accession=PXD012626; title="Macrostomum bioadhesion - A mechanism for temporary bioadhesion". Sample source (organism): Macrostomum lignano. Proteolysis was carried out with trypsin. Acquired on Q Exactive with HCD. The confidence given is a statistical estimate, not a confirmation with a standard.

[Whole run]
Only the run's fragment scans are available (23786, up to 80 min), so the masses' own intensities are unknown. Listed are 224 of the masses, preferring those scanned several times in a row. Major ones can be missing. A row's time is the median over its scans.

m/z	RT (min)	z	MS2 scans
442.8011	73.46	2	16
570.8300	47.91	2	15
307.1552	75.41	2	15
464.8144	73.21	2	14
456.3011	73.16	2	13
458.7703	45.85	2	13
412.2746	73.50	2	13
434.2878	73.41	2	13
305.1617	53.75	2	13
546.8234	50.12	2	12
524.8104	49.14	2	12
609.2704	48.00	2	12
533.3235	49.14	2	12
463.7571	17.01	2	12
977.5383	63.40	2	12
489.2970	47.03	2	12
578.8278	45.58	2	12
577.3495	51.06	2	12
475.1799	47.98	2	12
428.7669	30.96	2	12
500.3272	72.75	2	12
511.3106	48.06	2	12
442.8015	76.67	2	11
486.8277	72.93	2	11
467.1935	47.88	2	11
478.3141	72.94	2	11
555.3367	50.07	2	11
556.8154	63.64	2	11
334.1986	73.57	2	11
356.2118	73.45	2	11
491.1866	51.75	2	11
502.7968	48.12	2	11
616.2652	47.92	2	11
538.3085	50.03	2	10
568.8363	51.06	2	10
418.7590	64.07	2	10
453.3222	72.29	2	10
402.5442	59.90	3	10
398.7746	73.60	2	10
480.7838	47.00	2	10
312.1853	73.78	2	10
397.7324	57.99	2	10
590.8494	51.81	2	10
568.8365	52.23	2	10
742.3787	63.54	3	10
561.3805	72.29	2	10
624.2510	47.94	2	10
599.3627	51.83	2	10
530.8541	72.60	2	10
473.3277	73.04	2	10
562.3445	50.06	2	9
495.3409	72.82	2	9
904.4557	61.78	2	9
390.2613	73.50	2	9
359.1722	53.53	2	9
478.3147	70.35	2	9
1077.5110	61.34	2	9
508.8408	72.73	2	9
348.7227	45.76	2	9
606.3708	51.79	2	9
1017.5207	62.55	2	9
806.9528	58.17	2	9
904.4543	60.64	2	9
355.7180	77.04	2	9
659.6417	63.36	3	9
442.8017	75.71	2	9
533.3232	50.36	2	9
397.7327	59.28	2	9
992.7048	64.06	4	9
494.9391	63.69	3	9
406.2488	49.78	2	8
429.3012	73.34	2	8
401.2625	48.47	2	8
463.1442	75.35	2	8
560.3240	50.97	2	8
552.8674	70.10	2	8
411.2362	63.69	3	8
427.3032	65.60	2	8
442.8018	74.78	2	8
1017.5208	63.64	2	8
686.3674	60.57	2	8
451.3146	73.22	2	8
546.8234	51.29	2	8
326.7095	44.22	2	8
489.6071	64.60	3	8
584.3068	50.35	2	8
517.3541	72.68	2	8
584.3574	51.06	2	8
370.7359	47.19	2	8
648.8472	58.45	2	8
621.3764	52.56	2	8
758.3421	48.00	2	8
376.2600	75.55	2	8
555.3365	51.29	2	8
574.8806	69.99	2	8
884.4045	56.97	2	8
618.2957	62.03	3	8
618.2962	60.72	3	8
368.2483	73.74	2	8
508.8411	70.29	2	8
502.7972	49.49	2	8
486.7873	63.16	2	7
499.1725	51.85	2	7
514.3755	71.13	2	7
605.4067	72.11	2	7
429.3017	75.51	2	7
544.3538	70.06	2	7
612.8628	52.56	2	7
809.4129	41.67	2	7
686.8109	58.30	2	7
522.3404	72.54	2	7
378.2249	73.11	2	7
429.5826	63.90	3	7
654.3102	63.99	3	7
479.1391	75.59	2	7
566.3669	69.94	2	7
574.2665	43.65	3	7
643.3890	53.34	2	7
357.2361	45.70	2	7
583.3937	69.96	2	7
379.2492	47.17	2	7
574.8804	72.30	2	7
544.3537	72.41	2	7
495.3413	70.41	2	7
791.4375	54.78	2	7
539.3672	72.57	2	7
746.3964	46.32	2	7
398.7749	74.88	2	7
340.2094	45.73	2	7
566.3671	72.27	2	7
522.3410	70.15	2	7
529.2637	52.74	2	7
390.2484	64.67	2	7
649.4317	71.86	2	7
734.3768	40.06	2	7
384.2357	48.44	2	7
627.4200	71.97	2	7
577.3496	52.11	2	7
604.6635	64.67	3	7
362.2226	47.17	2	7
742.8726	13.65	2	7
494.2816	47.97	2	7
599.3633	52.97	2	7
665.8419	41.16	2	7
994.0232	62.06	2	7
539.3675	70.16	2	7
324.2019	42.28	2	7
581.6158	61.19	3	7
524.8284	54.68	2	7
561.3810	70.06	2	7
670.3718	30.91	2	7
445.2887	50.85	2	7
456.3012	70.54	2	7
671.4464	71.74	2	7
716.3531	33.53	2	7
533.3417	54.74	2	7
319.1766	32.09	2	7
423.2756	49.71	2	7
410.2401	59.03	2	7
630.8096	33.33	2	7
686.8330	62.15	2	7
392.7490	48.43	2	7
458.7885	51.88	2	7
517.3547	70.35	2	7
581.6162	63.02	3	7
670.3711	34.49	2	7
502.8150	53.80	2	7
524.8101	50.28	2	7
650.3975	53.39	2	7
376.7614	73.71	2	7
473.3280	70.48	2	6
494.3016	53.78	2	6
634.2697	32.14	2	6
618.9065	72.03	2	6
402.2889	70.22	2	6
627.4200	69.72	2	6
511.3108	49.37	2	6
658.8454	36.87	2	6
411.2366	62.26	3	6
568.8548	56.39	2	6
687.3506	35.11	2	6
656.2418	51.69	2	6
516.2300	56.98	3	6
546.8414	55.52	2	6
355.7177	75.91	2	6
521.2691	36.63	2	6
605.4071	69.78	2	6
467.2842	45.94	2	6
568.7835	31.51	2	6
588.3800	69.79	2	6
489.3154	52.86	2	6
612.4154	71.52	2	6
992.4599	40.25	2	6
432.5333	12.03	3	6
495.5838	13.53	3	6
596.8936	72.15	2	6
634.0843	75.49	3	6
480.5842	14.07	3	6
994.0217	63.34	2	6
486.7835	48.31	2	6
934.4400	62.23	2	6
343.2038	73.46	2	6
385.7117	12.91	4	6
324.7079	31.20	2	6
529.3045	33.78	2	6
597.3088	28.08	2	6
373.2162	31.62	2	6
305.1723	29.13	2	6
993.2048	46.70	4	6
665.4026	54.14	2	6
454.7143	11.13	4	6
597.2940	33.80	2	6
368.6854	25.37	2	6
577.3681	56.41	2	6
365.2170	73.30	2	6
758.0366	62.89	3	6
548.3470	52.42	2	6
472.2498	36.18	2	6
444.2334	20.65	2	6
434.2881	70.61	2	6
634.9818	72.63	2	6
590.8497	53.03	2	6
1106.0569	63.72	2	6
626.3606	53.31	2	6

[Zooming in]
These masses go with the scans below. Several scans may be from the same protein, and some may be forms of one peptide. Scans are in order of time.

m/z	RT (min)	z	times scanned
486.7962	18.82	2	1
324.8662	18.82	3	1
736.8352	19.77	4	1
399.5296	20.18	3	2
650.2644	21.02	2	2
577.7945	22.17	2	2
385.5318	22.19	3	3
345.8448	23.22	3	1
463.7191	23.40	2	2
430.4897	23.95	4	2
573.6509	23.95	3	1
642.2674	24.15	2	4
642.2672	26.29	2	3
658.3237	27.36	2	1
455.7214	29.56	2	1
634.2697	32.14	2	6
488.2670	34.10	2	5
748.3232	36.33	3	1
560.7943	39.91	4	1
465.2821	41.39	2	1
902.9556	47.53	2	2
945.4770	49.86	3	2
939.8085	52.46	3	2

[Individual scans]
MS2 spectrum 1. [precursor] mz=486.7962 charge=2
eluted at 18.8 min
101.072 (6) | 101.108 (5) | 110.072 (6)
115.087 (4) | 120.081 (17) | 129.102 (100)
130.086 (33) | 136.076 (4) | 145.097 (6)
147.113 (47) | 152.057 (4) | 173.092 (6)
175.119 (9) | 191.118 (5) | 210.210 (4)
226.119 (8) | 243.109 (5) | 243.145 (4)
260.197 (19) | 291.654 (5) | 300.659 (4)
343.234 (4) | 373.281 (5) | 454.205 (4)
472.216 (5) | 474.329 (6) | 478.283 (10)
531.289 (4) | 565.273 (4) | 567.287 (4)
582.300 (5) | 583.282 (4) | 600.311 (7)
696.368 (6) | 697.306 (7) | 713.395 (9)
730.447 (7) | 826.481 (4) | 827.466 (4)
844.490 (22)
Peak labels: [(147.113, "y(1)+"), (260.197, "y(2)+"), (373.281, "y(3)+"), (474.329, "y(4)+"), (730.447, "y(6)+"), (844.490, "y(7)+"), (243.145, "b(2)+"), (600.311, "b(5)+"), (300.659, "b(5)++"), (713.395, "b(6)+"), (826.481, "b(7)+"), (129.102, "y(1)-H2O+"), (130.086, "y(1)-NH3+"), (827.466, "y(7)-NH3+"), (226.119, "b(2)-NH3+"), (582.300, "b(5)-H2O+"), (583.282, "b(5)-NH3+"), (291.654, "b(5)-H2O++"), (696.368, "b(6)-NH3+"), (101.108, "a(1)+"), (478.283, "p-NH3++"), (243.109, "NQ internal"), (472.216, "NQQT internal"), (101.072, "imm. Q")]
Sequence: KNQQTLLK - 0.99

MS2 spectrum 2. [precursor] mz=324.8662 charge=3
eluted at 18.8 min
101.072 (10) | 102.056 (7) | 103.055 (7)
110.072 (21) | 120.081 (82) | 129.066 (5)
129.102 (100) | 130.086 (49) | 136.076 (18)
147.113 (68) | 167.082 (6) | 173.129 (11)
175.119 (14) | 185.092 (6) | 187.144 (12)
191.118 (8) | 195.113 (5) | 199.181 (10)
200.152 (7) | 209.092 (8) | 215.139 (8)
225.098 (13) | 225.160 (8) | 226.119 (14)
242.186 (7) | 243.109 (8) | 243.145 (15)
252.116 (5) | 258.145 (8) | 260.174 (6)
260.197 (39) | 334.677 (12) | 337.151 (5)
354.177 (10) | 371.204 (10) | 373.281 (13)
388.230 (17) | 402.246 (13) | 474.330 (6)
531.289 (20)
The same neutral mass as scan 1, at another charge and at about the same time. The peaks in common include that scan's b(2)+, y(1)+, y(2)+, y(3)+ and y(4)+.
Peak labels: [(147.113, "y(1)+"), (260.197, "y(2)+"), (373.281, "y(3)+"), (187.144, "y(3)++"), (474.330, "y(4)+"), (243.145, "b(2)+"), (371.204, "b(3)+"), (129.102, "y(1)-H2O+"), (130.086, "y(1)-NH3+"), (242.186, "y(2)-H2O+"), (226.119, "b(2)-NH3+"), (354.177, "b(3)-NH3+"), (101.072, "imm. Q")]
Sequence: KNQQTLLK - 0.99

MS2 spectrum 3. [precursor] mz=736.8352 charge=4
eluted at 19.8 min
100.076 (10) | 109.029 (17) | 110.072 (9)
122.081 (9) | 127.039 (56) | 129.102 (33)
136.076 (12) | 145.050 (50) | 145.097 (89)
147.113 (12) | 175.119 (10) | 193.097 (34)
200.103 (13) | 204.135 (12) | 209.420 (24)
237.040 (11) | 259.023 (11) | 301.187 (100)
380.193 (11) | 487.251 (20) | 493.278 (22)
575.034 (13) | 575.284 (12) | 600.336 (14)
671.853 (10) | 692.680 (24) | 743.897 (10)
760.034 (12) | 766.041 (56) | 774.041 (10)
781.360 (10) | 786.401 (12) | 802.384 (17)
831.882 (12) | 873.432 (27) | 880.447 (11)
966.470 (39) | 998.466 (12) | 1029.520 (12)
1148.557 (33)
Peak labels: none made
Sequence: no reliable match

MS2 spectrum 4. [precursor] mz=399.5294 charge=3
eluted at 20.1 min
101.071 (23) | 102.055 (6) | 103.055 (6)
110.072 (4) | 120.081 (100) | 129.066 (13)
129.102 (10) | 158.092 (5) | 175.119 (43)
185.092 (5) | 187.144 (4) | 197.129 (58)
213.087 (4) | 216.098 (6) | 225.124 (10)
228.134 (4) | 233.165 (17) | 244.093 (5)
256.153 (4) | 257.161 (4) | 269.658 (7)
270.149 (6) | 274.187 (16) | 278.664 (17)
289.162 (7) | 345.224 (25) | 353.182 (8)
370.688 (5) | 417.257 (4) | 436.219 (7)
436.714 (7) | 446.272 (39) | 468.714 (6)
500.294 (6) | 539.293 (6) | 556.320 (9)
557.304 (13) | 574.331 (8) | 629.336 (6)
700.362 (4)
Peak labels: [(175.119, "y(1)+"), (289.162, "y(2)+"), (417.257, "y(3)+"), (468.714, "y(7)++"), (158.092, "y(1)-NH3+"), (500.294, "y(4)-CH4SO+"), (629.336, "y(5)-CH4SO+"), (436.714, "y(7)-CH4SO++"), (233.165, "a(2)+"), (102.055, "imm. E"), (120.081, "imm. F")]
Sequence: FLNEEM(ox)KNR - 0.98

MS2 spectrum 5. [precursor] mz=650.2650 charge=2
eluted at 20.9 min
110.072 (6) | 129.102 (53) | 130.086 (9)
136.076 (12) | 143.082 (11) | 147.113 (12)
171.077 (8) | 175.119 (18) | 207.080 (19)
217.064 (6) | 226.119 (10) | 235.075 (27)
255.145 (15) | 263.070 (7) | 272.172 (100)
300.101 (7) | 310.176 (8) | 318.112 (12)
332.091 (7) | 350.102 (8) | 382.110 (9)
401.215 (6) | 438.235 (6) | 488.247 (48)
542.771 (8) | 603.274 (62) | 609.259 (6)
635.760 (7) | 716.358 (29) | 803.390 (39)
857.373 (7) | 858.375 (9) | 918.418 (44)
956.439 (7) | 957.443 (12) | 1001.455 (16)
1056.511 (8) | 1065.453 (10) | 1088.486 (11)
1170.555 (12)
Peak labels: [(175.119, "y(1)+"), (272.172, "y(2)+"), (401.215, "y(3)+"), (488.247, "y(4)+"), (603.274, "y(5)+"), (716.358, "y(6)+"), (803.390, "y(7)+"), (918.418, "y(8)+"), (1065.453, "y(9)+"), (235.075, "b(2)+"), (382.110, "b(3)+"), (255.145, "y(2)-NH3+"), (1001.455, "y(9)-CH4SO+"), (1088.486, "y(10)-CH4SO+"), (171.077, "b(2)-CH4SO+"), (217.064, "b(2)-H2O+"), (318.112, "b(3)-CH4SO+"), (207.080, "a(2)+"), (263.070, "M(ox)D internal"), (332.091, "SM(ox)D-H2O internal"), (350.102, "SM(ox)D internal")]
Sequence: M(ox)SM(ox)DSIDSEPR - 0.99

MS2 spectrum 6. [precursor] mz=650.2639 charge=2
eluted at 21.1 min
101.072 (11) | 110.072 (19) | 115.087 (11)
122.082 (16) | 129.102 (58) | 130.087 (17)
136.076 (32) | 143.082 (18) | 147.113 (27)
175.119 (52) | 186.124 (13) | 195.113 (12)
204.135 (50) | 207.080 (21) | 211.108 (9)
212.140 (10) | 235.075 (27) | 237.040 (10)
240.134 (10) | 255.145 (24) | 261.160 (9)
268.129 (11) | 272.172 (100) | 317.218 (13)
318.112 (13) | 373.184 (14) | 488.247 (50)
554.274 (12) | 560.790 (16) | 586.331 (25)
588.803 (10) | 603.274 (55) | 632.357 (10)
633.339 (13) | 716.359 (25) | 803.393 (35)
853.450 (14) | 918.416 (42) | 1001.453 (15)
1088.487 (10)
The same precursor as scan 5 and at about the same time. Recurring here: that scan's b(2)+, y(1)+, y(2)+, y(4)+, y(5)+, y(6)+, y(7)+ and y(8)+.
Peak labels: [(175.119, "y(1)+"), (272.172, "y(2)+"), (488.247, "y(4)+"), (603.274, "y(5)+"), (716.359, "y(6)+"), (803.393, "y(7)+"), (918.416, "y(8)+"), (235.075, "b(2)+"), (255.145, "y(2)-NH3+"), (1001.453, "y(9)-CH4SO+"), (1088.487, "y(10)-CH4SO+"), (318.112, "b(3)-CH4SO+"), (207.080, "a(2)+")]
Sequence: M(ox)SM(ox)DSIDSEPR - 0.99

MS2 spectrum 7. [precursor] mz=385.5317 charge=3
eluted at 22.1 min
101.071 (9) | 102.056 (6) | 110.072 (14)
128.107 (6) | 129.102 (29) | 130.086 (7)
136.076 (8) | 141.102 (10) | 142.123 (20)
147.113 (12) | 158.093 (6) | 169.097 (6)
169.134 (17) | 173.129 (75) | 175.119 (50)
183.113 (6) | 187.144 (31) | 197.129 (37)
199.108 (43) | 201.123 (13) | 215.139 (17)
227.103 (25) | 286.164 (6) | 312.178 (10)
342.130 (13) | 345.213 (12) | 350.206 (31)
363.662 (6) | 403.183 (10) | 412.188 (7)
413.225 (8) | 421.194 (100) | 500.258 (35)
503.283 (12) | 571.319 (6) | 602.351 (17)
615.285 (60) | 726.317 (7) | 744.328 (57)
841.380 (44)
Peak labels: [(175.119, "y(1)+"), (312.178, "y(2)+"), (413.225, "y(3)+"), (500.258, "y(4)+"), (615.285, "y(5)+"), (744.328, "y(6)+"), (841.380, "y(7)+"), (421.194, "y(7)++"), (215.139, "b(2)+"), (158.093, "y(1)-NH3+"), (726.317, "y(6)-H2O+"), (363.662, "y(6)-H2O++"), (412.188, "y(7)-H2O++"), (197.129, "b(2)-H2O+"), (187.144, "a(2)+"), (173.129, "TV-CO internal"), (183.113, "TV-H2O internal"), (199.108, "PE-CO internal"), (201.123, "TV internal"), (227.103, "PE internal"), (342.130, "PED internal"), (102.056, "imm. E"), (110.072, "imm. H")]
Sequence: ITVPEDSTHR - 0.99

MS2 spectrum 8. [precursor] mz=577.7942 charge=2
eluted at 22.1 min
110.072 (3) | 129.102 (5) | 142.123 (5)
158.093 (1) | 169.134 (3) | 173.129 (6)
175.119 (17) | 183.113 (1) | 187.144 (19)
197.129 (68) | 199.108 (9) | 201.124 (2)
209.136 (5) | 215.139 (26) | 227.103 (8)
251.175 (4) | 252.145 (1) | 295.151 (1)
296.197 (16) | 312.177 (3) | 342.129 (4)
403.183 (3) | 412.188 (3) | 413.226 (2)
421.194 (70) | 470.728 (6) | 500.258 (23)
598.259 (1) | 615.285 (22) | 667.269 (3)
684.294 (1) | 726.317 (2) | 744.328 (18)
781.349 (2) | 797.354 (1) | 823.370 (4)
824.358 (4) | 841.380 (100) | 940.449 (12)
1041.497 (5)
Same neutral mass as scan 7, in a different charge state and at about the same time. Shared peaks include that scan's y(1)+, y(2)+, y(3)+, y(4)+, y(5)+, y(6)+, y(7)+ and y(7)++.
Peak labels: [(175.119, "y(1)+"), (312.177, "y(2)+"), (413.226, "y(3)+"), (500.258, "y(4)+"), (615.285, "y(5)+"), (744.328, "y(6)+"), (841.380, "y(7)+"), (421.194, "y(7)++"), (940.449, "y(8)+"), (470.728, "y(8)++"), (1041.497, "y(9)+"), (215.139, "b(2)+"), (158.093, "y(1)-NH3+"), (295.151, "y(2)-NH3+"), (598.259, "y(5)-NH3+"), (726.317, "y(6)-H2O+"), (823.370, "y(7)-H2O+"), (824.358, "y(7)-NH3+"), (412.188, "y(7)-H2O++"), (197.129, "b(2)-H2O+"), (296.197, "b(3)-H2O+"), (187.144, "a(2)+"), (173.129, "TV-CO internal"), (183.113, "TV-H2O internal"), (199.108, "PE-CO internal"), (201.124, "TV internal"), (227.103, "PE internal"), (342.129, "PED internal"), (667.269, "PEDSTH internal"), (110.072, "imm. H")]
Sequence: ITVPEDSTHR - 0.99

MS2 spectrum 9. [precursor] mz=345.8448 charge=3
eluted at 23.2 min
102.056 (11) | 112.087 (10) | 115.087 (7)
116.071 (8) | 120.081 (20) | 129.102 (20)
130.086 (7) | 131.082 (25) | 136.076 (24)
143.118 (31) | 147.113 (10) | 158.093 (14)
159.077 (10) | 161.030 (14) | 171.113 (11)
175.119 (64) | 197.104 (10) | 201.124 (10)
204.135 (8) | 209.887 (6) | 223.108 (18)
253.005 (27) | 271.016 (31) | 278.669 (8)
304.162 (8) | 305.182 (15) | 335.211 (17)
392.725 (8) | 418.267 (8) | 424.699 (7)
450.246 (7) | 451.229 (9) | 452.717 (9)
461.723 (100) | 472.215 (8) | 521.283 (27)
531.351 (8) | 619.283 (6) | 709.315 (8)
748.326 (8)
Peak labels: [(175.119, "y(1)+"), (304.162, "y(2)+"), (451.229, "y(3)+"), (709.315, "y(5)+"), (461.723, "y(7)++"), (171.113, "b(2)+"), (158.093, "y(1)-NH3+"), (424.699, "y(6)-NH3++"), (452.717, "y(7)-H2O++"), (143.118, "a(2)+"), (472.215, "GREE internal"), (102.056, "imm. E"), (112.087, "imm. R-NH3"), (120.081, "imm. F")]
Sequence: LGREEFER - 0.99

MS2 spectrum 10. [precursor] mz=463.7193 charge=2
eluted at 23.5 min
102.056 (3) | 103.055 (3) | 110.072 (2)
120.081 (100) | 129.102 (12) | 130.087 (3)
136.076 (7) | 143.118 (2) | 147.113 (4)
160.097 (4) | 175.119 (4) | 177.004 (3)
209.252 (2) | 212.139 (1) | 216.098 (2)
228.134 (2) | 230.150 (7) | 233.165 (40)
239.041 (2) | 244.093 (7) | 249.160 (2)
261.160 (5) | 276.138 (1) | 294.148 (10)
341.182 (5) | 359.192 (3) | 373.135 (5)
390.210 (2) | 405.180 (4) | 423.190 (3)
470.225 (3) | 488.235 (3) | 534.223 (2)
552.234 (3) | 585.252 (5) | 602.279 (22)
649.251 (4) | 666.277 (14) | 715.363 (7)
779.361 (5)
Peak labels: [(147.113, "y(1)+"), (294.148, "y(2)+"), (423.190, "y(3)+"), (552.234, "y(4)+"), (666.277, "y(5)+"), (779.361, "y(6)+"), (261.160, "b(2)+"), (129.102, "y(1)-H2O+"), (130.087, "y(1)-NH3+"), (230.150, "y(2)-CH4SO+"), (276.138, "y(2)-H2O+"), (359.192, "y(3)-CH4SO+"), (405.180, "y(3)-H2O+"), (488.235, "y(4)-CH4SO+"), (534.223, "y(4)-H2O+"), (602.279, "y(5)-CH4SO+"), (649.251, "y(5)-NH3+"), (715.363, "y(6)-CH4SO+"), (233.165, "a(2)+"), (216.098, "NE-CO internal"), (228.134, "LN internal"), (244.093, "NE internal"), (373.135, "NEE internal"), (102.056, "imm. E"), (120.081, "imm. F")]
Sequence: FLNEEM(ox)K - 0.99

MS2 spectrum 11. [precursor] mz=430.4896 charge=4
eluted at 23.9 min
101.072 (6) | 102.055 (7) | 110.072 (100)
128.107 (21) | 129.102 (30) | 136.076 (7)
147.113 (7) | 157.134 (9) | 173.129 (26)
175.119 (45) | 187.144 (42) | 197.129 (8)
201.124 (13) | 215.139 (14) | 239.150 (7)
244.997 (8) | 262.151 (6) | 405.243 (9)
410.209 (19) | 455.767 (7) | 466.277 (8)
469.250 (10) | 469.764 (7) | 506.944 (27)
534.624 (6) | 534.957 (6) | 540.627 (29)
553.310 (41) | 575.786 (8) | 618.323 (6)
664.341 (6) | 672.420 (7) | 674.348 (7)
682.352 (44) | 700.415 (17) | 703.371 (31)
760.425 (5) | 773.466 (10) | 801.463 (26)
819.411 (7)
Peak labels: [(175.119, "y(1)+"), (466.277, "y(3)+"), (553.310, "y(4)+"), (682.352, "y(5)+"), (819.411, "y(6)+"), (410.209, "y(6)++"), (575.786, "y(9)++"), (703.371, "y(11)++"), (469.250, "y(11)+++"), (506.944, "y(12)+++"), (540.627, "y(13)+++"), (201.124, "b(2)+"), (664.341, "y(5)-H2O+"), (173.129, "a(2)+"), (187.144, "TI-CO internal"), (197.129, "TI-H2O internal"), (215.139, "TI internal"), (102.055, "imm. E"), (110.072, "imm. H"), (136.076, "imm. Y")]
Sequence: VTIVRPYAHESYKR - 0.99

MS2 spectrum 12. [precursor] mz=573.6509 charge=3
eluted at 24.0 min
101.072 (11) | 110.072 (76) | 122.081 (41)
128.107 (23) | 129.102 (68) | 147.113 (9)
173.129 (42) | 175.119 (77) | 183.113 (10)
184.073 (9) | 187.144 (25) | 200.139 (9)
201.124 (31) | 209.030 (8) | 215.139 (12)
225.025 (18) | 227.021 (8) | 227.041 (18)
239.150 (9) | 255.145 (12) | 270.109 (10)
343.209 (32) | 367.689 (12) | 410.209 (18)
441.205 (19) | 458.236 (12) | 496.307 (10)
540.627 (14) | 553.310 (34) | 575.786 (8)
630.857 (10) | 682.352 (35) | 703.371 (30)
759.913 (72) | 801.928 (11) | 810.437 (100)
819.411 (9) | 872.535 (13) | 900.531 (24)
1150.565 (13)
The same neutral mass as scan 11, at another charge and at about the same time. Shared peaks include that scan's y(1)+, y(4)+, y(5)+, y(6)+, y(6)++, y(9)++, y(11)++ and y(13)+++.
Peak labels: [(175.119, "y(1)+"), (553.310, "y(4)+"), (682.352, "y(5)+"), (819.411, "y(6)+"), (410.209, "y(6)++"), (1150.565, "y(9)+"), (575.786, "y(9)++"), (703.371, "y(11)++"), (759.913, "y(12)++"), (810.437, "y(13)++"), (540.627, "y(13)+++"), (201.124, "b(2)+"), (900.531, "b(8)+"), (801.928, "y(13)-NH3++"), (183.113, "b(2)-H2O+"), (173.129, "a(2)+"), (872.535, "a(8)+"), (187.144, "TI-CO internal"), (215.139, "TI internal"), (110.072, "imm. H")]
Sequence: VTIVRPYAHESYKR - 0.99

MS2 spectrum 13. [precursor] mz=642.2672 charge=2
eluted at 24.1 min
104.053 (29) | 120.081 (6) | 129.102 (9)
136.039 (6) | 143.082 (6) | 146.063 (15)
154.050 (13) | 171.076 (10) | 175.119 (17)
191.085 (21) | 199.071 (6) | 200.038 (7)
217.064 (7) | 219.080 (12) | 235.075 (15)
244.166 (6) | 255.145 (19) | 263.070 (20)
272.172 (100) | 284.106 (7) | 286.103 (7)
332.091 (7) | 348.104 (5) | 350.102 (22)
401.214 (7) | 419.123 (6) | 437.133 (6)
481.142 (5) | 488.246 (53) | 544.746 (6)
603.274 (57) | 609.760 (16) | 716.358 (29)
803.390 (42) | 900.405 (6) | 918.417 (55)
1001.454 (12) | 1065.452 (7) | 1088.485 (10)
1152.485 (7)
Compared with scan 6, the neutral mass is about 15.99 Da lighter. Shared peaks include that scan's y(1)+, y(2)+, y(4)+, y(5)+, y(6)+, y(7)+ and y(8)+. Moved by the same mass: scan 6's b(2)+ to 219.080.
Peak labels: [(175.119, "y(1)+"), (272.172, "y(2)+"), (401.214, "y(3)+"), (488.246, "y(4)+"), (603.274, "y(5)+"), (716.358, "y(6)+"), (803.390, "y(7)+"), (918.417, "y(8)+"), (1065.452, "y(9)+"), (1152.485, "y(10)+"), (219.080, "b(2)+"), (481.142, "b(4)+"), (255.145, "y(2)-NH3+"), (900.405, "y(8)-H2O+"), (1001.454, "y(9)-CH4SO+"), (1088.485, "y(10)-CH4SO+"), (348.104, "b(3)-H2O+"), (191.085, "a(2)+"), (217.064, "SM(ox)-H2O internal"), (235.075, "SM(ox) internal"), (263.070, "M(ox)D internal"), (332.091, "SM(ox)D-H2O internal"), (350.102, "SM(ox)D internal"), (437.133, "SM(ox)DS internal"), (104.053, "imm. M")]
Sequence: MSM(ox)DSIDSEPR - 0.85; else M(ox)SMDSIDSEPR - 0.10
The doubt is over which residue is modified.

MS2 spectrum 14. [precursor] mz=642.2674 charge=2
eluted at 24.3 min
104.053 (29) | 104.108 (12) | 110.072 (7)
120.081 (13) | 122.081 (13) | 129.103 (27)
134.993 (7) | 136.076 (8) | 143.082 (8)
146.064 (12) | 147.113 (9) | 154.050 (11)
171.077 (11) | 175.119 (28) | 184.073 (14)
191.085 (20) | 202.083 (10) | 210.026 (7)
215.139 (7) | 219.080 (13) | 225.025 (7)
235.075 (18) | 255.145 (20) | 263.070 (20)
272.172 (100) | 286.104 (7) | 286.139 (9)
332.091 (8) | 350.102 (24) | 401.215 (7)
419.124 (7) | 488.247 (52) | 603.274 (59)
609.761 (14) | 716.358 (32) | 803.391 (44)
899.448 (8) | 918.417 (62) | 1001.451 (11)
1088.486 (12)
The same precursor as scan 13 and at about the same time. A modification may sit on another residue here, which would move the fragments between the two sites. Shared peaks include that scan's y(1)+, y(2)+, y(3)+, y(4)+, y(5)+, y(6)+, y(7)+ and y(8)+.
Peak labels: [(175.119, "y(1)+"), (272.172, "y(2)+"), (401.215, "y(3)+"), (488.247, "y(4)+"), (603.274, "y(5)+"), (716.358, "y(6)+"), (803.391, "y(7)+"), (918.417, "y(8)+"), (235.075, "b(2)+"), (255.145, "y(2)-NH3+"), (171.077, "b(2)-CH4SO+"), (191.085, "SM-CO internal"), (219.080, "SM internal"), (104.053, "imm. M")]
Sequence: M(ox)SMDSIDSEPR - 0.55; else MSM(ox)DSIDSEPR - 0.45
The doubt is over which residue is modified.

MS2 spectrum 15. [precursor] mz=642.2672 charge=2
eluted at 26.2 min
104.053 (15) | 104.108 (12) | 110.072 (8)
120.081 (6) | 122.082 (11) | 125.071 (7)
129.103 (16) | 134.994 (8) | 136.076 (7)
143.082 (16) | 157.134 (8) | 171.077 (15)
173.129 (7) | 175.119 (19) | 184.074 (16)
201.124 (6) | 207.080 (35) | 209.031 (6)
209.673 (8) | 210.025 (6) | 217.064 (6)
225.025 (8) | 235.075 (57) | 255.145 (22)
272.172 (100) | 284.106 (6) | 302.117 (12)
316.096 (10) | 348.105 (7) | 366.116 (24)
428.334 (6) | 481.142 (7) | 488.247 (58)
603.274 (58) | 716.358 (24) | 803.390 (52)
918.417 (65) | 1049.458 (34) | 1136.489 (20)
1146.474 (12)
The same precursor as scan 13, but 2 min later. A modification may sit on another residue here, which would move the fragments between the two sites. Shared peaks include scan 13's b(4)+, y(1)+, y(2)+, y(4)+, y(5)+, y(6)+, y(7)+ and y(8)+.
Peak labels: [(175.119, "y(1)+"), (272.172, "y(2)+"), (488.247, "y(4)+"), (603.274, "y(5)+"), (716.358, "y(6)+"), (803.390, "y(7)+"), (918.417, "y(8)+"), (1049.458, "y(9)+"), (1136.489, "y(10)+"), (235.075, "b(2)+"), (366.116, "b(3)+"), (481.142, "b(4)+"), (255.145, "y(2)-NH3+"), (171.077, "b(2)-CH4SO+"), (217.064, "b(2)-H2O+"), (302.117, "b(3)-CH4SO+"), (348.105, "b(3)-H2O+"), (207.080, "a(2)+"), (173.129, "SI-CO internal"), (201.124, "SI internal"), (104.053, "imm. M")]
Sequence: M(ox)SMDSIDSEPR - 0.99

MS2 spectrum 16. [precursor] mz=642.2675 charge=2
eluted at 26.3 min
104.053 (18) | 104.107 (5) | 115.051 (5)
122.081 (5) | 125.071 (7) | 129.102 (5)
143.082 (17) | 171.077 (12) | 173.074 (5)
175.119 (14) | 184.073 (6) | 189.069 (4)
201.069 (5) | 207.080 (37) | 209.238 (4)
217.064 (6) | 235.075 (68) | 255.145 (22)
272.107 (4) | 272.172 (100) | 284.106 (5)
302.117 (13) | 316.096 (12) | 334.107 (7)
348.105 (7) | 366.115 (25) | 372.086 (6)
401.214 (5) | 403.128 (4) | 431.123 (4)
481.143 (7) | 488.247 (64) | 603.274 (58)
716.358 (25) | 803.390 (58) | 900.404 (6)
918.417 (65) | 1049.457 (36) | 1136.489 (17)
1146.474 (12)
The same precursor as scan 13, but 2 min later. A modification may sit on another residue here, which would move the fragments between the two sites. Shared peaks include scan 13's y(1)+, y(2)+, y(3)+, y(4)+, y(5)+, y(6)+, y(7)+ and y(8)+.
Peak labels: [(175.119, "y(1)+"), (272.172, "y(2)+"), (401.214, "y(3)+"), (488.247, "y(4)+"), (603.274, "y(5)+"), (716.358, "y(6)+"), (803.390, "y(7)+"), (918.417, "y(8)+"), (1049.457, "y(9)+"), (1136.489, "y(10)+"), (235.075, "b(2)+"), (366.115, "b(3)+"), (481.143, "b(4)+"), (255.145, "y(2)-NH3+"), (900.404, "y(8)-H2O+"), (171.077, "b(2)-CH4SO+"), (217.064, "b(2)-H2O+"), (302.117, "b(3)-CH4SO+"), (348.105, "b(3)-H2O+"), (207.080, "a(2)+"), (316.096, "SMD-H2O internal"), (334.107, "SMD internal"), (104.053, "imm. M")]
Sequence: M(ox)SMDSIDSEPR - 0.99

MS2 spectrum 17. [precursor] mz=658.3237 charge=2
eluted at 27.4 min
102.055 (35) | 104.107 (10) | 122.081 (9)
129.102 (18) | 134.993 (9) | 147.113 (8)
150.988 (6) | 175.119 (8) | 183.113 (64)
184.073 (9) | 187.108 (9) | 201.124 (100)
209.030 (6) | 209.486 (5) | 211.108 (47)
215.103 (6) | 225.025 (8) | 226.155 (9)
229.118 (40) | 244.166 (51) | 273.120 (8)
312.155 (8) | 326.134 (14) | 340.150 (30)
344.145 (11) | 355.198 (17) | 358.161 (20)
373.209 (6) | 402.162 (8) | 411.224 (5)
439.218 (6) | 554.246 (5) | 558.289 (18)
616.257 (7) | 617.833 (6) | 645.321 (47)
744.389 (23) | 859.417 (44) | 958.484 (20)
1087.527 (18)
Peak labels: [(147.113, "y(1)+"), (244.166, "y(2)+"), (373.209, "y(3)+"), (558.289, "y(5)+"), (645.321, "y(6)+"), (744.389, "y(7)+"), (859.417, "y(8)+"), (958.484, "y(9)+"), (1087.527, "y(10)+"), (229.118, "b(2)+"), (358.161, "b(3)+"), (129.102, "y(1)-H2O+"), (226.155, "y(2)-H2O+"), (355.198, "y(3)-H2O+"), (211.108, "b(2)-H2O+"), (340.150, "b(3)-H2O+"), (439.218, "b(4)-H2O+"), (554.246, "b(5)-H2O+"), (102.055, "a(1)+"), (201.124, "a(2)+"), (187.108, "VS internal"), (215.103, "VD internal"), (273.120, "SGQ internal"), (326.134, "EVD-H2O internal"), (344.145, "EVD internal"), (402.162, "SGQE internal")]
Sequence: EVEVDVSGQEPK - 0.99

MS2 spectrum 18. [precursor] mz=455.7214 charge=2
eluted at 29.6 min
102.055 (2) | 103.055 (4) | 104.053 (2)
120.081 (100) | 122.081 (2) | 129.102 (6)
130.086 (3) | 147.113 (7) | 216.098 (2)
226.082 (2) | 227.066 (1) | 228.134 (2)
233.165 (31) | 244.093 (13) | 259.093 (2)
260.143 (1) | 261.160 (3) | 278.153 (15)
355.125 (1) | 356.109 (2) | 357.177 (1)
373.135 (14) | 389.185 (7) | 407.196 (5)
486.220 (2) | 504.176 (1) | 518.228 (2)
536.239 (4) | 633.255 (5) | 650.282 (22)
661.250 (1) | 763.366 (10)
Compared with scan 10, this peptide measures about 16.00 Da lighter. Recurring here: that scan's b(2)+ and y(1)+. Moved by the same mass: that scan's y(2)+ to 278.153, y(3)+ to 407.196, y(4)+ to 536.239, y(5)+ to 650.282, y(6)+ to 763.366.
Peak labels: [(147.113, "y(1)+"), (278.153, "y(2)+"), (407.196, "y(3)+"), (536.239, "y(4)+"), (650.282, "y(5)+"), (763.366, "y(6)+"), (261.160, "b(2)+"), (129.102, "y(1)-H2O+"), (130.086, "y(1)-NH3+"), (260.143, "y(2)-H2O+"), (389.185, "y(3)-H2O+"), (518.228, "y(4)-H2O+"), (633.255, "y(5)-NH3+"), (233.165, "a(2)+"), (216.098, "NE-CO internal"), (226.082, "NE-H2O internal"), (228.134, "LN internal"), (244.093, "NE internal"), (259.093, "EE internal"), (355.125, "NEE-H2O internal"), (357.177, "LNE internal"), (373.135, "NEE internal"), (486.220, "LNEE internal"), (504.176, "NEEM internal"), (102.055, "imm. E"), (104.053, "imm. M"), (120.081, "imm. F")]
Sequence: FLNEEMK - 0.99

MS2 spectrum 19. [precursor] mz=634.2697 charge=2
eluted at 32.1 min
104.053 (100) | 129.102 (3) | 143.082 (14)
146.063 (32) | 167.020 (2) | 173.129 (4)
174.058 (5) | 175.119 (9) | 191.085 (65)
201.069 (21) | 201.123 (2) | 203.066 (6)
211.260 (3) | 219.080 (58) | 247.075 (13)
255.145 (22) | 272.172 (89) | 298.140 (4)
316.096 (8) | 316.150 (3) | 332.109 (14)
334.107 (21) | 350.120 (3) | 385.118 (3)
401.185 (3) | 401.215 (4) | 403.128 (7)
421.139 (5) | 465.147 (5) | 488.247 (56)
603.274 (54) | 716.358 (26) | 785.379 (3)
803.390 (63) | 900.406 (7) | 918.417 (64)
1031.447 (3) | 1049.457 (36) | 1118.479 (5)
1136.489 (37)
Relative to scan 13, this peptide measures about 16.00 Da lighter. Shared peaks include scan 13's y(1)+, y(2)+, y(3)+, y(4)+, y(5)+, y(6)+, y(7)+ and y(8)+. Moved by the same mass: scan 13's b(4)+ to 465.147, y(9)+ to 1049.457, y(10)+ to 1136.489.
Peak labels: [(175.119, "y(1)+"), (272.172, "y(2)+"), (401.215, "y(3)+"), (488.247, "y(4)+"), (603.274, "y(5)+"), (716.358, "y(6)+"), (803.390, "y(7)+"), (918.417, "y(8)+"), (1049.457, "y(9)+"), (1136.489, "y(10)+"), (219.080, "b(2)+"), (350.120, "b(3)+"), (465.147, "b(4)+"), (255.145, "y(2)-NH3+"), (785.379, "y(7)-H2O+"), (900.406, "y(8)-H2O+"), (1031.447, "y(9)-H2O+"), (1118.479, "y(10)-H2O+"), (201.069, "b(2)-H2O+"), (332.109, "b(3)-H2O+"), (191.085, "a(2)+"), (173.129, "SI-CO internal"), (201.123, "SI internal"), (203.066, "DS internal"), (247.075, "MD internal"), (298.140, "DSI-H2O internal"), (316.096, "SMD-H2O internal"), (316.150, "DSI internal"), (334.107, "SMD internal"), (421.139, "SMDS internal"), (104.053, "imm. M")]
Sequence: MSMDSIDSEPR - 0.99

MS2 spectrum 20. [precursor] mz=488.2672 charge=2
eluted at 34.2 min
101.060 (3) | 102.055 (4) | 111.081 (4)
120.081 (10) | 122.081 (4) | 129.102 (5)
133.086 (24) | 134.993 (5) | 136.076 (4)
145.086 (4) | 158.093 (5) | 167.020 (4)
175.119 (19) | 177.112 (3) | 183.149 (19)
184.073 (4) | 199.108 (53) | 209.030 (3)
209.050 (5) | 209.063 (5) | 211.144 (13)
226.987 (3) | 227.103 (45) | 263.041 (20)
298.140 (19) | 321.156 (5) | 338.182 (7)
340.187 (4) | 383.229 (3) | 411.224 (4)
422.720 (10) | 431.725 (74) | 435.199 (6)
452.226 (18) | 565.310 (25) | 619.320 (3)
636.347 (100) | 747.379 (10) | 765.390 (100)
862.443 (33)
Peak labels: [(175.119, "y(1)+"), (338.182, "y(2)+"), (452.226, "y(3)+"), (565.310, "y(4)+"), (636.347, "y(5)+"), (765.390, "y(6)+"), (862.443, "y(7)+"), (431.725, "y(7)++"), (211.144, "b(2)+"), (340.187, "b(3)+"), (411.224, "b(4)+"), (158.093, "y(1)-NH3+"), (321.156, "y(2)-NH3+"), (435.199, "y(3)-NH3+"), (619.320, "y(5)-NH3+"), (747.379, "y(6)-H2O+"), (422.720, "y(7)-H2O++"), (183.149, "a(2)+"), (383.229, "a(4)+"), (199.108, "PE-CO internal"), (227.103, "PE internal"), (298.140, "PEA internal"), (102.055, "imm. E"), (136.076, "imm. Y")]
Sequence: LPEALNYR - 0.99

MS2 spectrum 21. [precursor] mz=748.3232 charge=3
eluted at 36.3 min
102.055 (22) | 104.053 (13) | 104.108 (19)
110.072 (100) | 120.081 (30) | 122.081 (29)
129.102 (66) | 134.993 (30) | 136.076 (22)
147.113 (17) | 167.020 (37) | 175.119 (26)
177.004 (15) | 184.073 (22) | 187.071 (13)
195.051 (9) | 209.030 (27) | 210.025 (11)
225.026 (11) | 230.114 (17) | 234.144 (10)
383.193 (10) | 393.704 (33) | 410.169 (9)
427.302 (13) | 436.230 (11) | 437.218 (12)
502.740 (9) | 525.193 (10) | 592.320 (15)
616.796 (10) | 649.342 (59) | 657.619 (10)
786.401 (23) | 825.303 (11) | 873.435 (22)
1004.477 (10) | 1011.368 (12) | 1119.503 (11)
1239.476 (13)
Peak labels: [(175.119, "y(1)+"), (436.230, "y(4)+"), (592.320, "y(6)+"), (649.342, "y(7)+"), (786.401, "y(8)+"), (393.704, "y(8)++"), (873.435, "y(9)+"), (437.218, "y(9)++"), (1004.477, "y(10)+"), (502.740, "y(10)++"), (1119.503, "y(11)+"), (616.796, "y(12)++"), (657.619, "y(19)+++"), (410.169, "b(3)+"), (525.193, "b(4)+"), (825.303, "b(7)+"), (1011.368, "b(9)+"), (1239.476, "b(11)+"), (187.071, "GE internal"), (102.055, "imm. E"), (104.053, "imm. M"), (110.072, "imm. H"), (120.081, "imm. F")]
Sequence: (ac)-TEHDDGQGELDMSHGGVGGFR - 0.99

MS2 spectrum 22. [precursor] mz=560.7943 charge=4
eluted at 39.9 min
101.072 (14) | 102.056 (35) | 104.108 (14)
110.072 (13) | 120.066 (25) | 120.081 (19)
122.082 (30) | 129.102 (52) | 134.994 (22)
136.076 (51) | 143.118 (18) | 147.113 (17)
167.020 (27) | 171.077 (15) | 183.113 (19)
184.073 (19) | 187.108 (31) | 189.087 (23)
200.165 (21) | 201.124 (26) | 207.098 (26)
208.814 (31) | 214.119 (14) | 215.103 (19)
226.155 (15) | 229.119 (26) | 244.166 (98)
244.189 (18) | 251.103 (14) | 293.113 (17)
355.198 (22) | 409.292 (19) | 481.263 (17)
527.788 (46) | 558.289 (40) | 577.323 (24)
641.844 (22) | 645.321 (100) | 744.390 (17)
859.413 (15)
Against scan 17, this peptide measures about 924.52 Da heavier. The peaks in common include scan 17's y(1)+, y(2)+, y(5)+, y(6)+, y(7)+ and y(8)+.
Peak labels: [(147.113, "y(1)+"), (244.166, "y(2)+"), (187.108, "y(3)++"), (558.289, "y(5)+"), (645.321, "y(6)+"), (744.390, "y(7)+"), (859.413, "y(8)+"), (527.788, "b(9)++"), (577.323, "b(10)++"), (641.844, "b(11)++"), (129.102, "y(1)-H2O+"), (226.155, "y(2)-H2O+"), (355.198, "y(3)-H2O+"), (143.118, "a(2)+"), (201.124, "EV-CO internal"), (214.119, "VN internal"), (215.103, "VD internal"), (229.119, "EV internal"), (293.113, "YE internal"), (101.072, "imm. Q"), (102.056, "imm. E"), (110.072, "imm. H"), (136.076, "imm. Y")]
Sequence: AVHKVNLYEVEVDVSGQEPK - 0.99

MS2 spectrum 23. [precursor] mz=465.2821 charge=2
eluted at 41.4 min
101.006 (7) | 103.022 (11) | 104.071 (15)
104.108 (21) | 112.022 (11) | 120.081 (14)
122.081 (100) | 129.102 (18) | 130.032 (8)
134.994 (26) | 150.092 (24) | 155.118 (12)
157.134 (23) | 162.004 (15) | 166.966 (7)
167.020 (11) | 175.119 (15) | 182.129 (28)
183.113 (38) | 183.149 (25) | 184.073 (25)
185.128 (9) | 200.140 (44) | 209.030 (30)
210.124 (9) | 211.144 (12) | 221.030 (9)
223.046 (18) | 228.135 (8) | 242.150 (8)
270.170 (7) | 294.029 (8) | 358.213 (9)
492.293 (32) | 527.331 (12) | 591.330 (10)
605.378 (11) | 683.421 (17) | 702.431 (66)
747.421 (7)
Peak labels: [(175.119, "y(1)+"), (492.293, "y(4)+"), (605.378, "y(5)+"), (702.431, "y(6)+"), (228.135, "b(2)+"), (210.124, "b(2)-H2O+"), (200.140, "a(2)+"), (358.213, "PIF internal"), (120.081, "imm. F")]
Sequence: QVPIFIGR - 0.98

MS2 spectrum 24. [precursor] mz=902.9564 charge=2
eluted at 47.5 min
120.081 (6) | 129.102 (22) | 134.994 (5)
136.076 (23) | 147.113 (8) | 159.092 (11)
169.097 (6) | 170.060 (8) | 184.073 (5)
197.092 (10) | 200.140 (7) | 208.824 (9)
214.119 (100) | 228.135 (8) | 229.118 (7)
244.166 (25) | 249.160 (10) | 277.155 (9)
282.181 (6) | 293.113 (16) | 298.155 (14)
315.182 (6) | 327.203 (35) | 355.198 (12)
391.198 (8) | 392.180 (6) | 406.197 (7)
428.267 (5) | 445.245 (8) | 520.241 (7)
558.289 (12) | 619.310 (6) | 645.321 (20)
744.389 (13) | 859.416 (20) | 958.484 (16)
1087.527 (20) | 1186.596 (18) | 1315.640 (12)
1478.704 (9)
Compared with scan 22, this peptide measures about 435.25 Da lighter. The peaks in common include scan 22's y(1)+, y(2)+, y(5)+, y(6)+, y(7)+ and y(8)+.
Peak labels: [(147.113, "y(1)+"), (244.166, "y(2)+"), (558.289, "y(5)+"), (645.321, "y(6)+"), (744.389, "y(7)+"), (859.416, "y(8)+"), (958.484, "y(9)+"), (1087.527, "y(10)+"), (1186.596, "y(11)+"), (1315.640, "y(12)+"), (1478.704, "y(13)+"), (214.119, "b(2)+"), (327.203, "b(3)+"), (619.310, "b(5)+"), (129.102, "y(1)-H2O+"), (355.198, "y(3)-H2O+"), (197.092, "b(2)-NH3+"), (200.140, "NL-CO internal"), (228.135, "NL internal"), (229.118, "EV internal"), (249.160, "LY-CO internal"), (277.155, "LY internal"), (293.113, "YE internal"), (391.198, "NLY internal"), (392.180, "YEV internal"), (406.197, "LYE internal"), (520.241, "NLYE internal"), (136.076, "imm. Y")]
Sequence: VNLYEVEVDVSGQEPK - 0.99

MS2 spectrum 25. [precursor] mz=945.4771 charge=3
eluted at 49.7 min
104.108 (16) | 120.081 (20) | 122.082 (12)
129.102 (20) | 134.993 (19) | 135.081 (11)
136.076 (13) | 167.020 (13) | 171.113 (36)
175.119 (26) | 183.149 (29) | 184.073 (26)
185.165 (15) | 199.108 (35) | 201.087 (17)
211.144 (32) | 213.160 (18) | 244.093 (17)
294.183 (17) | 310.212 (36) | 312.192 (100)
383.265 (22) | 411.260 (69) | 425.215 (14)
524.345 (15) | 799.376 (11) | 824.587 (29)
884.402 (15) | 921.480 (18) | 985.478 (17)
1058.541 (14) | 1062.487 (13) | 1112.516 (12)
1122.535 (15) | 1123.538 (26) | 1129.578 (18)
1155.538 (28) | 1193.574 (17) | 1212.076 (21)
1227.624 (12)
Peak labels: [(175.119, "y(1)+"), (425.215, "y(3)+"), (799.376, "y(6)+"), (985.478, "y(8)+"), (1122.535, "y(9)+"), (1193.574, "y(10)+"), (884.402, "y(16)++"), (1062.487, "y(19)++"), (1155.538, "y(21)++"), (1212.076, "y(22)++"), (199.108, "b(2)+"), (312.192, "b(3)+"), (411.260, "b(4)+"), (524.345, "b(5)+"), (921.480, "y(8)-CH4SO+"), (1058.541, "y(9)-CH4SO+"), (1129.578, "y(10)-CH4SO+"), (1123.538, "y(21)-CH4SO++"), (294.183, "b(3)-H2O+"), (171.113, "a(2)+"), (383.265, "a(4)+"), (183.149, "PI-CO internal"), (185.165, "IV-CO internal"), (211.144, "PI internal"), (213.160, "IV internal"), (244.093, "DQ internal"), (310.212, "PIV internal"), (136.076, "imm. Y")]
Sequence: TPIVLSVDQIGEDSSVAHSVQM(ox)VYSR selected as M+1 - 0.90

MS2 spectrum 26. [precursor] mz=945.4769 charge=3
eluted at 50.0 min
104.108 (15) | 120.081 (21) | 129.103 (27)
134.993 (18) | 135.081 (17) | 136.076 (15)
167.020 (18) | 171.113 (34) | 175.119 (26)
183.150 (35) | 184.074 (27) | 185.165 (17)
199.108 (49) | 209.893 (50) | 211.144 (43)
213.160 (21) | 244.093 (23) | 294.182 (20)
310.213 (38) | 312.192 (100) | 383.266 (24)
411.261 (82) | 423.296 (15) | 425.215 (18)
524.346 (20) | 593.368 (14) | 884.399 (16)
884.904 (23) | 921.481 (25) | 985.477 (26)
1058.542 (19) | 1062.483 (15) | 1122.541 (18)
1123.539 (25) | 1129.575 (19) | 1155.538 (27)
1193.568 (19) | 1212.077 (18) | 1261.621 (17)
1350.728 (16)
Peak labels: [(175.119, "y(1)+"), (425.215, "y(3)+"), (985.477, "y(8)+"), (1122.541, "y(9)+"), (1193.568, "y(10)+"), (884.399, "y(16)++"), (1062.483, "y(19)++"), (1155.538, "y(21)++"), (1212.077, "y(22)++"), (1261.621, "y(23)++"), (199.108, "b(2)+"), (312.192, "b(3)+"), (411.261, "b(4)+"), (524.346, "b(5)+"), (921.481, "y(8)-CH4SO+"), (1058.542, "y(9)-CH4SO+"), (1129.575, "y(10)-CH4SO+"), (1123.539, "y(21)-CH4SO++"), (294.182, "b(3)-H2O+"), (593.368, "b(6)-H2O+"), (171.113, "a(2)+"), (383.266, "a(4)+"), (183.150, "PI-CO internal"), (185.165, "IV-CO internal"), (211.144, "PI internal"), (213.160, "IV internal"), (244.093, "DQ internal"), (310.213, "PIV internal"), (423.296, "PIVL internal"), (136.076, "imm. Y"), (884.904, "y(16)++ iso1")]
Sequence: TPIVLSVDQIGEDSSVAHSVQM(ox)VYSR selected as M+1 - 0.90

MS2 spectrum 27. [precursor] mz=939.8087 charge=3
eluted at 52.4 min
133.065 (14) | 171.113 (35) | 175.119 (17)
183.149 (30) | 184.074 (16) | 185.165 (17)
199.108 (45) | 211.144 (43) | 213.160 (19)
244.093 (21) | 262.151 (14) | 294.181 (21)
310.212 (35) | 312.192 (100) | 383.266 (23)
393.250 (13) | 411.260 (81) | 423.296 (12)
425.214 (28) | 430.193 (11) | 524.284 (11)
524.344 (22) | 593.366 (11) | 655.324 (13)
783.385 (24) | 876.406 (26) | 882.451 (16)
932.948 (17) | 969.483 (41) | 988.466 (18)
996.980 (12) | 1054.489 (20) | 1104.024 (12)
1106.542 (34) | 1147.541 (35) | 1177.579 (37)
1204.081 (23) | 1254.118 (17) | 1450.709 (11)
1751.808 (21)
Peak labels: [(175.119, "y(1)+"), (262.151, "y(2)+"), (425.214, "y(3)+"), (524.284, "y(4)+"), (655.324, "y(5)+"), (783.385, "y(6)+"), (882.451, "y(7)+"), (969.483, "y(8)+"), (1106.542, "y(9)+"), (1177.579, "y(10)+"), (1450.709, "y(13)+"), (1751.808, "y(16)+"), (876.406, "y(16)++"), (932.948, "y(17)++"), (996.980, "y(18)++"), (1054.489, "y(19)++"), (1104.024, "y(20)++"), (1147.541, "y(21)++"), (1204.081, "y(22)++"), (199.108, "b(2)+"), (312.192, "b(3)+"), (411.260, "b(4)+"), (524.344, "b(5)+"), (988.466, "y(18)-NH3++"), (294.181, "b(3)-H2O+"), (393.250, "b(4)-H2O+"), (593.366, "b(6)-H2O+"), (171.113, "a(2)+"), (383.266, "a(4)+"), (183.149, "PI-CO internal"), (185.165, "IV-CO internal"), (211.144, "PI internal"), (213.160, "IV internal"), (244.093, "DQ internal"), (310.212, "PIV internal"), (423.296, "PIVL internal"), (430.193, "SVDQ internal")]
Sequence: TPIVLSVDQIGEDSSVAHSVQMVYSR - 0.99

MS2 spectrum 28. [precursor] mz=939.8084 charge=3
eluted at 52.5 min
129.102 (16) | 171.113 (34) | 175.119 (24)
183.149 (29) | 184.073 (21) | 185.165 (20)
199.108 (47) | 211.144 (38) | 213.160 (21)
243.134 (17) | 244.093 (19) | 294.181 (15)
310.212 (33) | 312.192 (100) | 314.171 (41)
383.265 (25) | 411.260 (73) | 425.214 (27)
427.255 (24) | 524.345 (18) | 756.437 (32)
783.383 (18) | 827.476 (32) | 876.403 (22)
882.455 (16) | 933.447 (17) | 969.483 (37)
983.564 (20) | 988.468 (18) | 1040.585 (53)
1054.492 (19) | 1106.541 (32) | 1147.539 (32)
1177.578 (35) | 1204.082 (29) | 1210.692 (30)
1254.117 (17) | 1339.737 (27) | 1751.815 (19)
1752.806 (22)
The same precursor as scan 27 and at about the same time. Recurring here: scan 27's y(8)+, y(9)+, y(10)+, y(16)+, y(16)++, y(19)++, y(21)++ and y(22)++.
Peak labels: [(175.119, "y(1)+"), (425.214, "y(3)+"), (783.383, "y(6)+"), (882.455, "y(7)+"), (969.483, "y(8)+"), (1106.541, "y(9)+"), (1177.578, "y(10)+"), (1751.815, "y(16)+"), (876.403, "y(16)++"), (1054.492, "y(19)++"), (1147.539, "y(21)++"), (1204.082, "y(22)++"), (199.108, "b(2)+"), (312.192, "b(3)+"), (411.260, "b(4)+"), (524.345, "b(5)+"), (988.468, "y(18)-NH3++"), (294.181, "b(3)-H2O+"), (171.113, "a(2)+"), (383.265, "a(4)+"), (183.149, "PI-CO internal"), (185.165, "IV-CO internal"), (211.144, "PI internal"), (213.160, "IV internal"), (244.093, "DQ internal"), (310.212, "PIV internal"), (1752.806, "y(16)+ iso1")]
Sequence: TPIVLSVDQIGEDSSVAHSVQMVYSR - 0.99

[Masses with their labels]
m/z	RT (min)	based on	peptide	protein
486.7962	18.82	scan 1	KNQQTLLK	VWFD domain-containing protein (A0A1I8JE62)
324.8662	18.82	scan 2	KNQQTLLK	VWFD domain-containing protein (A0A1I8JE62)
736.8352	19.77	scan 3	unknown	-
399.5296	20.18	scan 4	FLNEEM(ox)KNR	VWFD domain-containing protein (A0A1I8JE62)
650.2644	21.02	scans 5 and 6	M(ox)SM(ox)DSIDSEPR	VWFD domain-containing protein (A0A1I8JE62)
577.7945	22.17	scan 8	ITVPEDSTHR	VWFD domain-containing protein (A0A1I8JE62)
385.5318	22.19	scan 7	ITVPEDSTHR	VWFD domain-containing protein (A0A1I8JE62)
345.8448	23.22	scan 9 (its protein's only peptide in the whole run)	LGREEFER	NFU1 iron-sulfur cluster scaffold homolog, mitochondrial (A0A267E6F0) (rests on one peptide)
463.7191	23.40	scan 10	FLNEEM(ox)K	VWFD domain-containing protein (A0A1I8JE62)
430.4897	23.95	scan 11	VTIVRPYAHESYKR	VWFD domain-containing protein (A0A1I8JE62)
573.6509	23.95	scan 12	VTIVRPYAHESYKR	VWFD domain-containing protein (A0A1I8JE62)
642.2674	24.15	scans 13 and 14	MSM(ox)DSIDSEPR (site uncertain)	VWFD domain-containing protein (A0A1I8JE62)
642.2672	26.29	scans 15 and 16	M(ox)SMDSIDSEPR	VWFD domain-containing protein (A0A1I8JE62)
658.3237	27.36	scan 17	EVEVDVSGQEPK	VWFD domain-containing protein (A0A1I8JE62)
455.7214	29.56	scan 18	FLNEEMK	VWFD domain-containing protein (A0A1I8JE62)
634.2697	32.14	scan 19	MSMDSIDSEPR	VWFD domain-containing protein (A0A1I8JE62)
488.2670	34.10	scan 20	LPEALNYR	VWFD domain-containing protein (A0A1I8JE62)
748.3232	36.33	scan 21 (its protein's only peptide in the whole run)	(ac)-TEHDDGQGELDMSHGGVGGFR	KH_dom_type_1 domain-containing protein (A0A1I8GCA0) (rests on one peptide)
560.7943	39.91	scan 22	AVHKVNLYEVEVDVSGQEPK	VWFD domain-containing protein (A0A1I8JE62)
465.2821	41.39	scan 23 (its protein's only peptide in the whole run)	QVPIFIGR	Serpin domain-containing protein (A0A267GIZ5) (rests on one peptide)
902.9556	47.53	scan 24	VNLYEVEVDVSGQEPK	VWFD domain-containing protein (A0A1I8JE62)
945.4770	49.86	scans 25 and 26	TPIVLSVDQIGEDSSVAHSVQM(ox)VYSR selected as M+1	VWFD domain-containing protein (A0A1I8JE62)
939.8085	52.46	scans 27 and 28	TPIVLSVDQIGEDSSVAHSVQMVYSR	VWFD domain-containing protein (A0A1I8JE62)

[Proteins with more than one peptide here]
- Scans 1, 2, 4, 5, 6, 7, 8, 10, 11, 12, 13, 14, 15, 16, 17, 18, 19, 20, 22, 24, 25, 26, 27 and 28: 11 peptides of VWFD domain-containing protein (A0A1I8JE62). These scans cover residues 1875-1883, 1889-1914, 1927-1944, 1981-2014, 2023-2030 and 2066-2076 of its 2081 residues.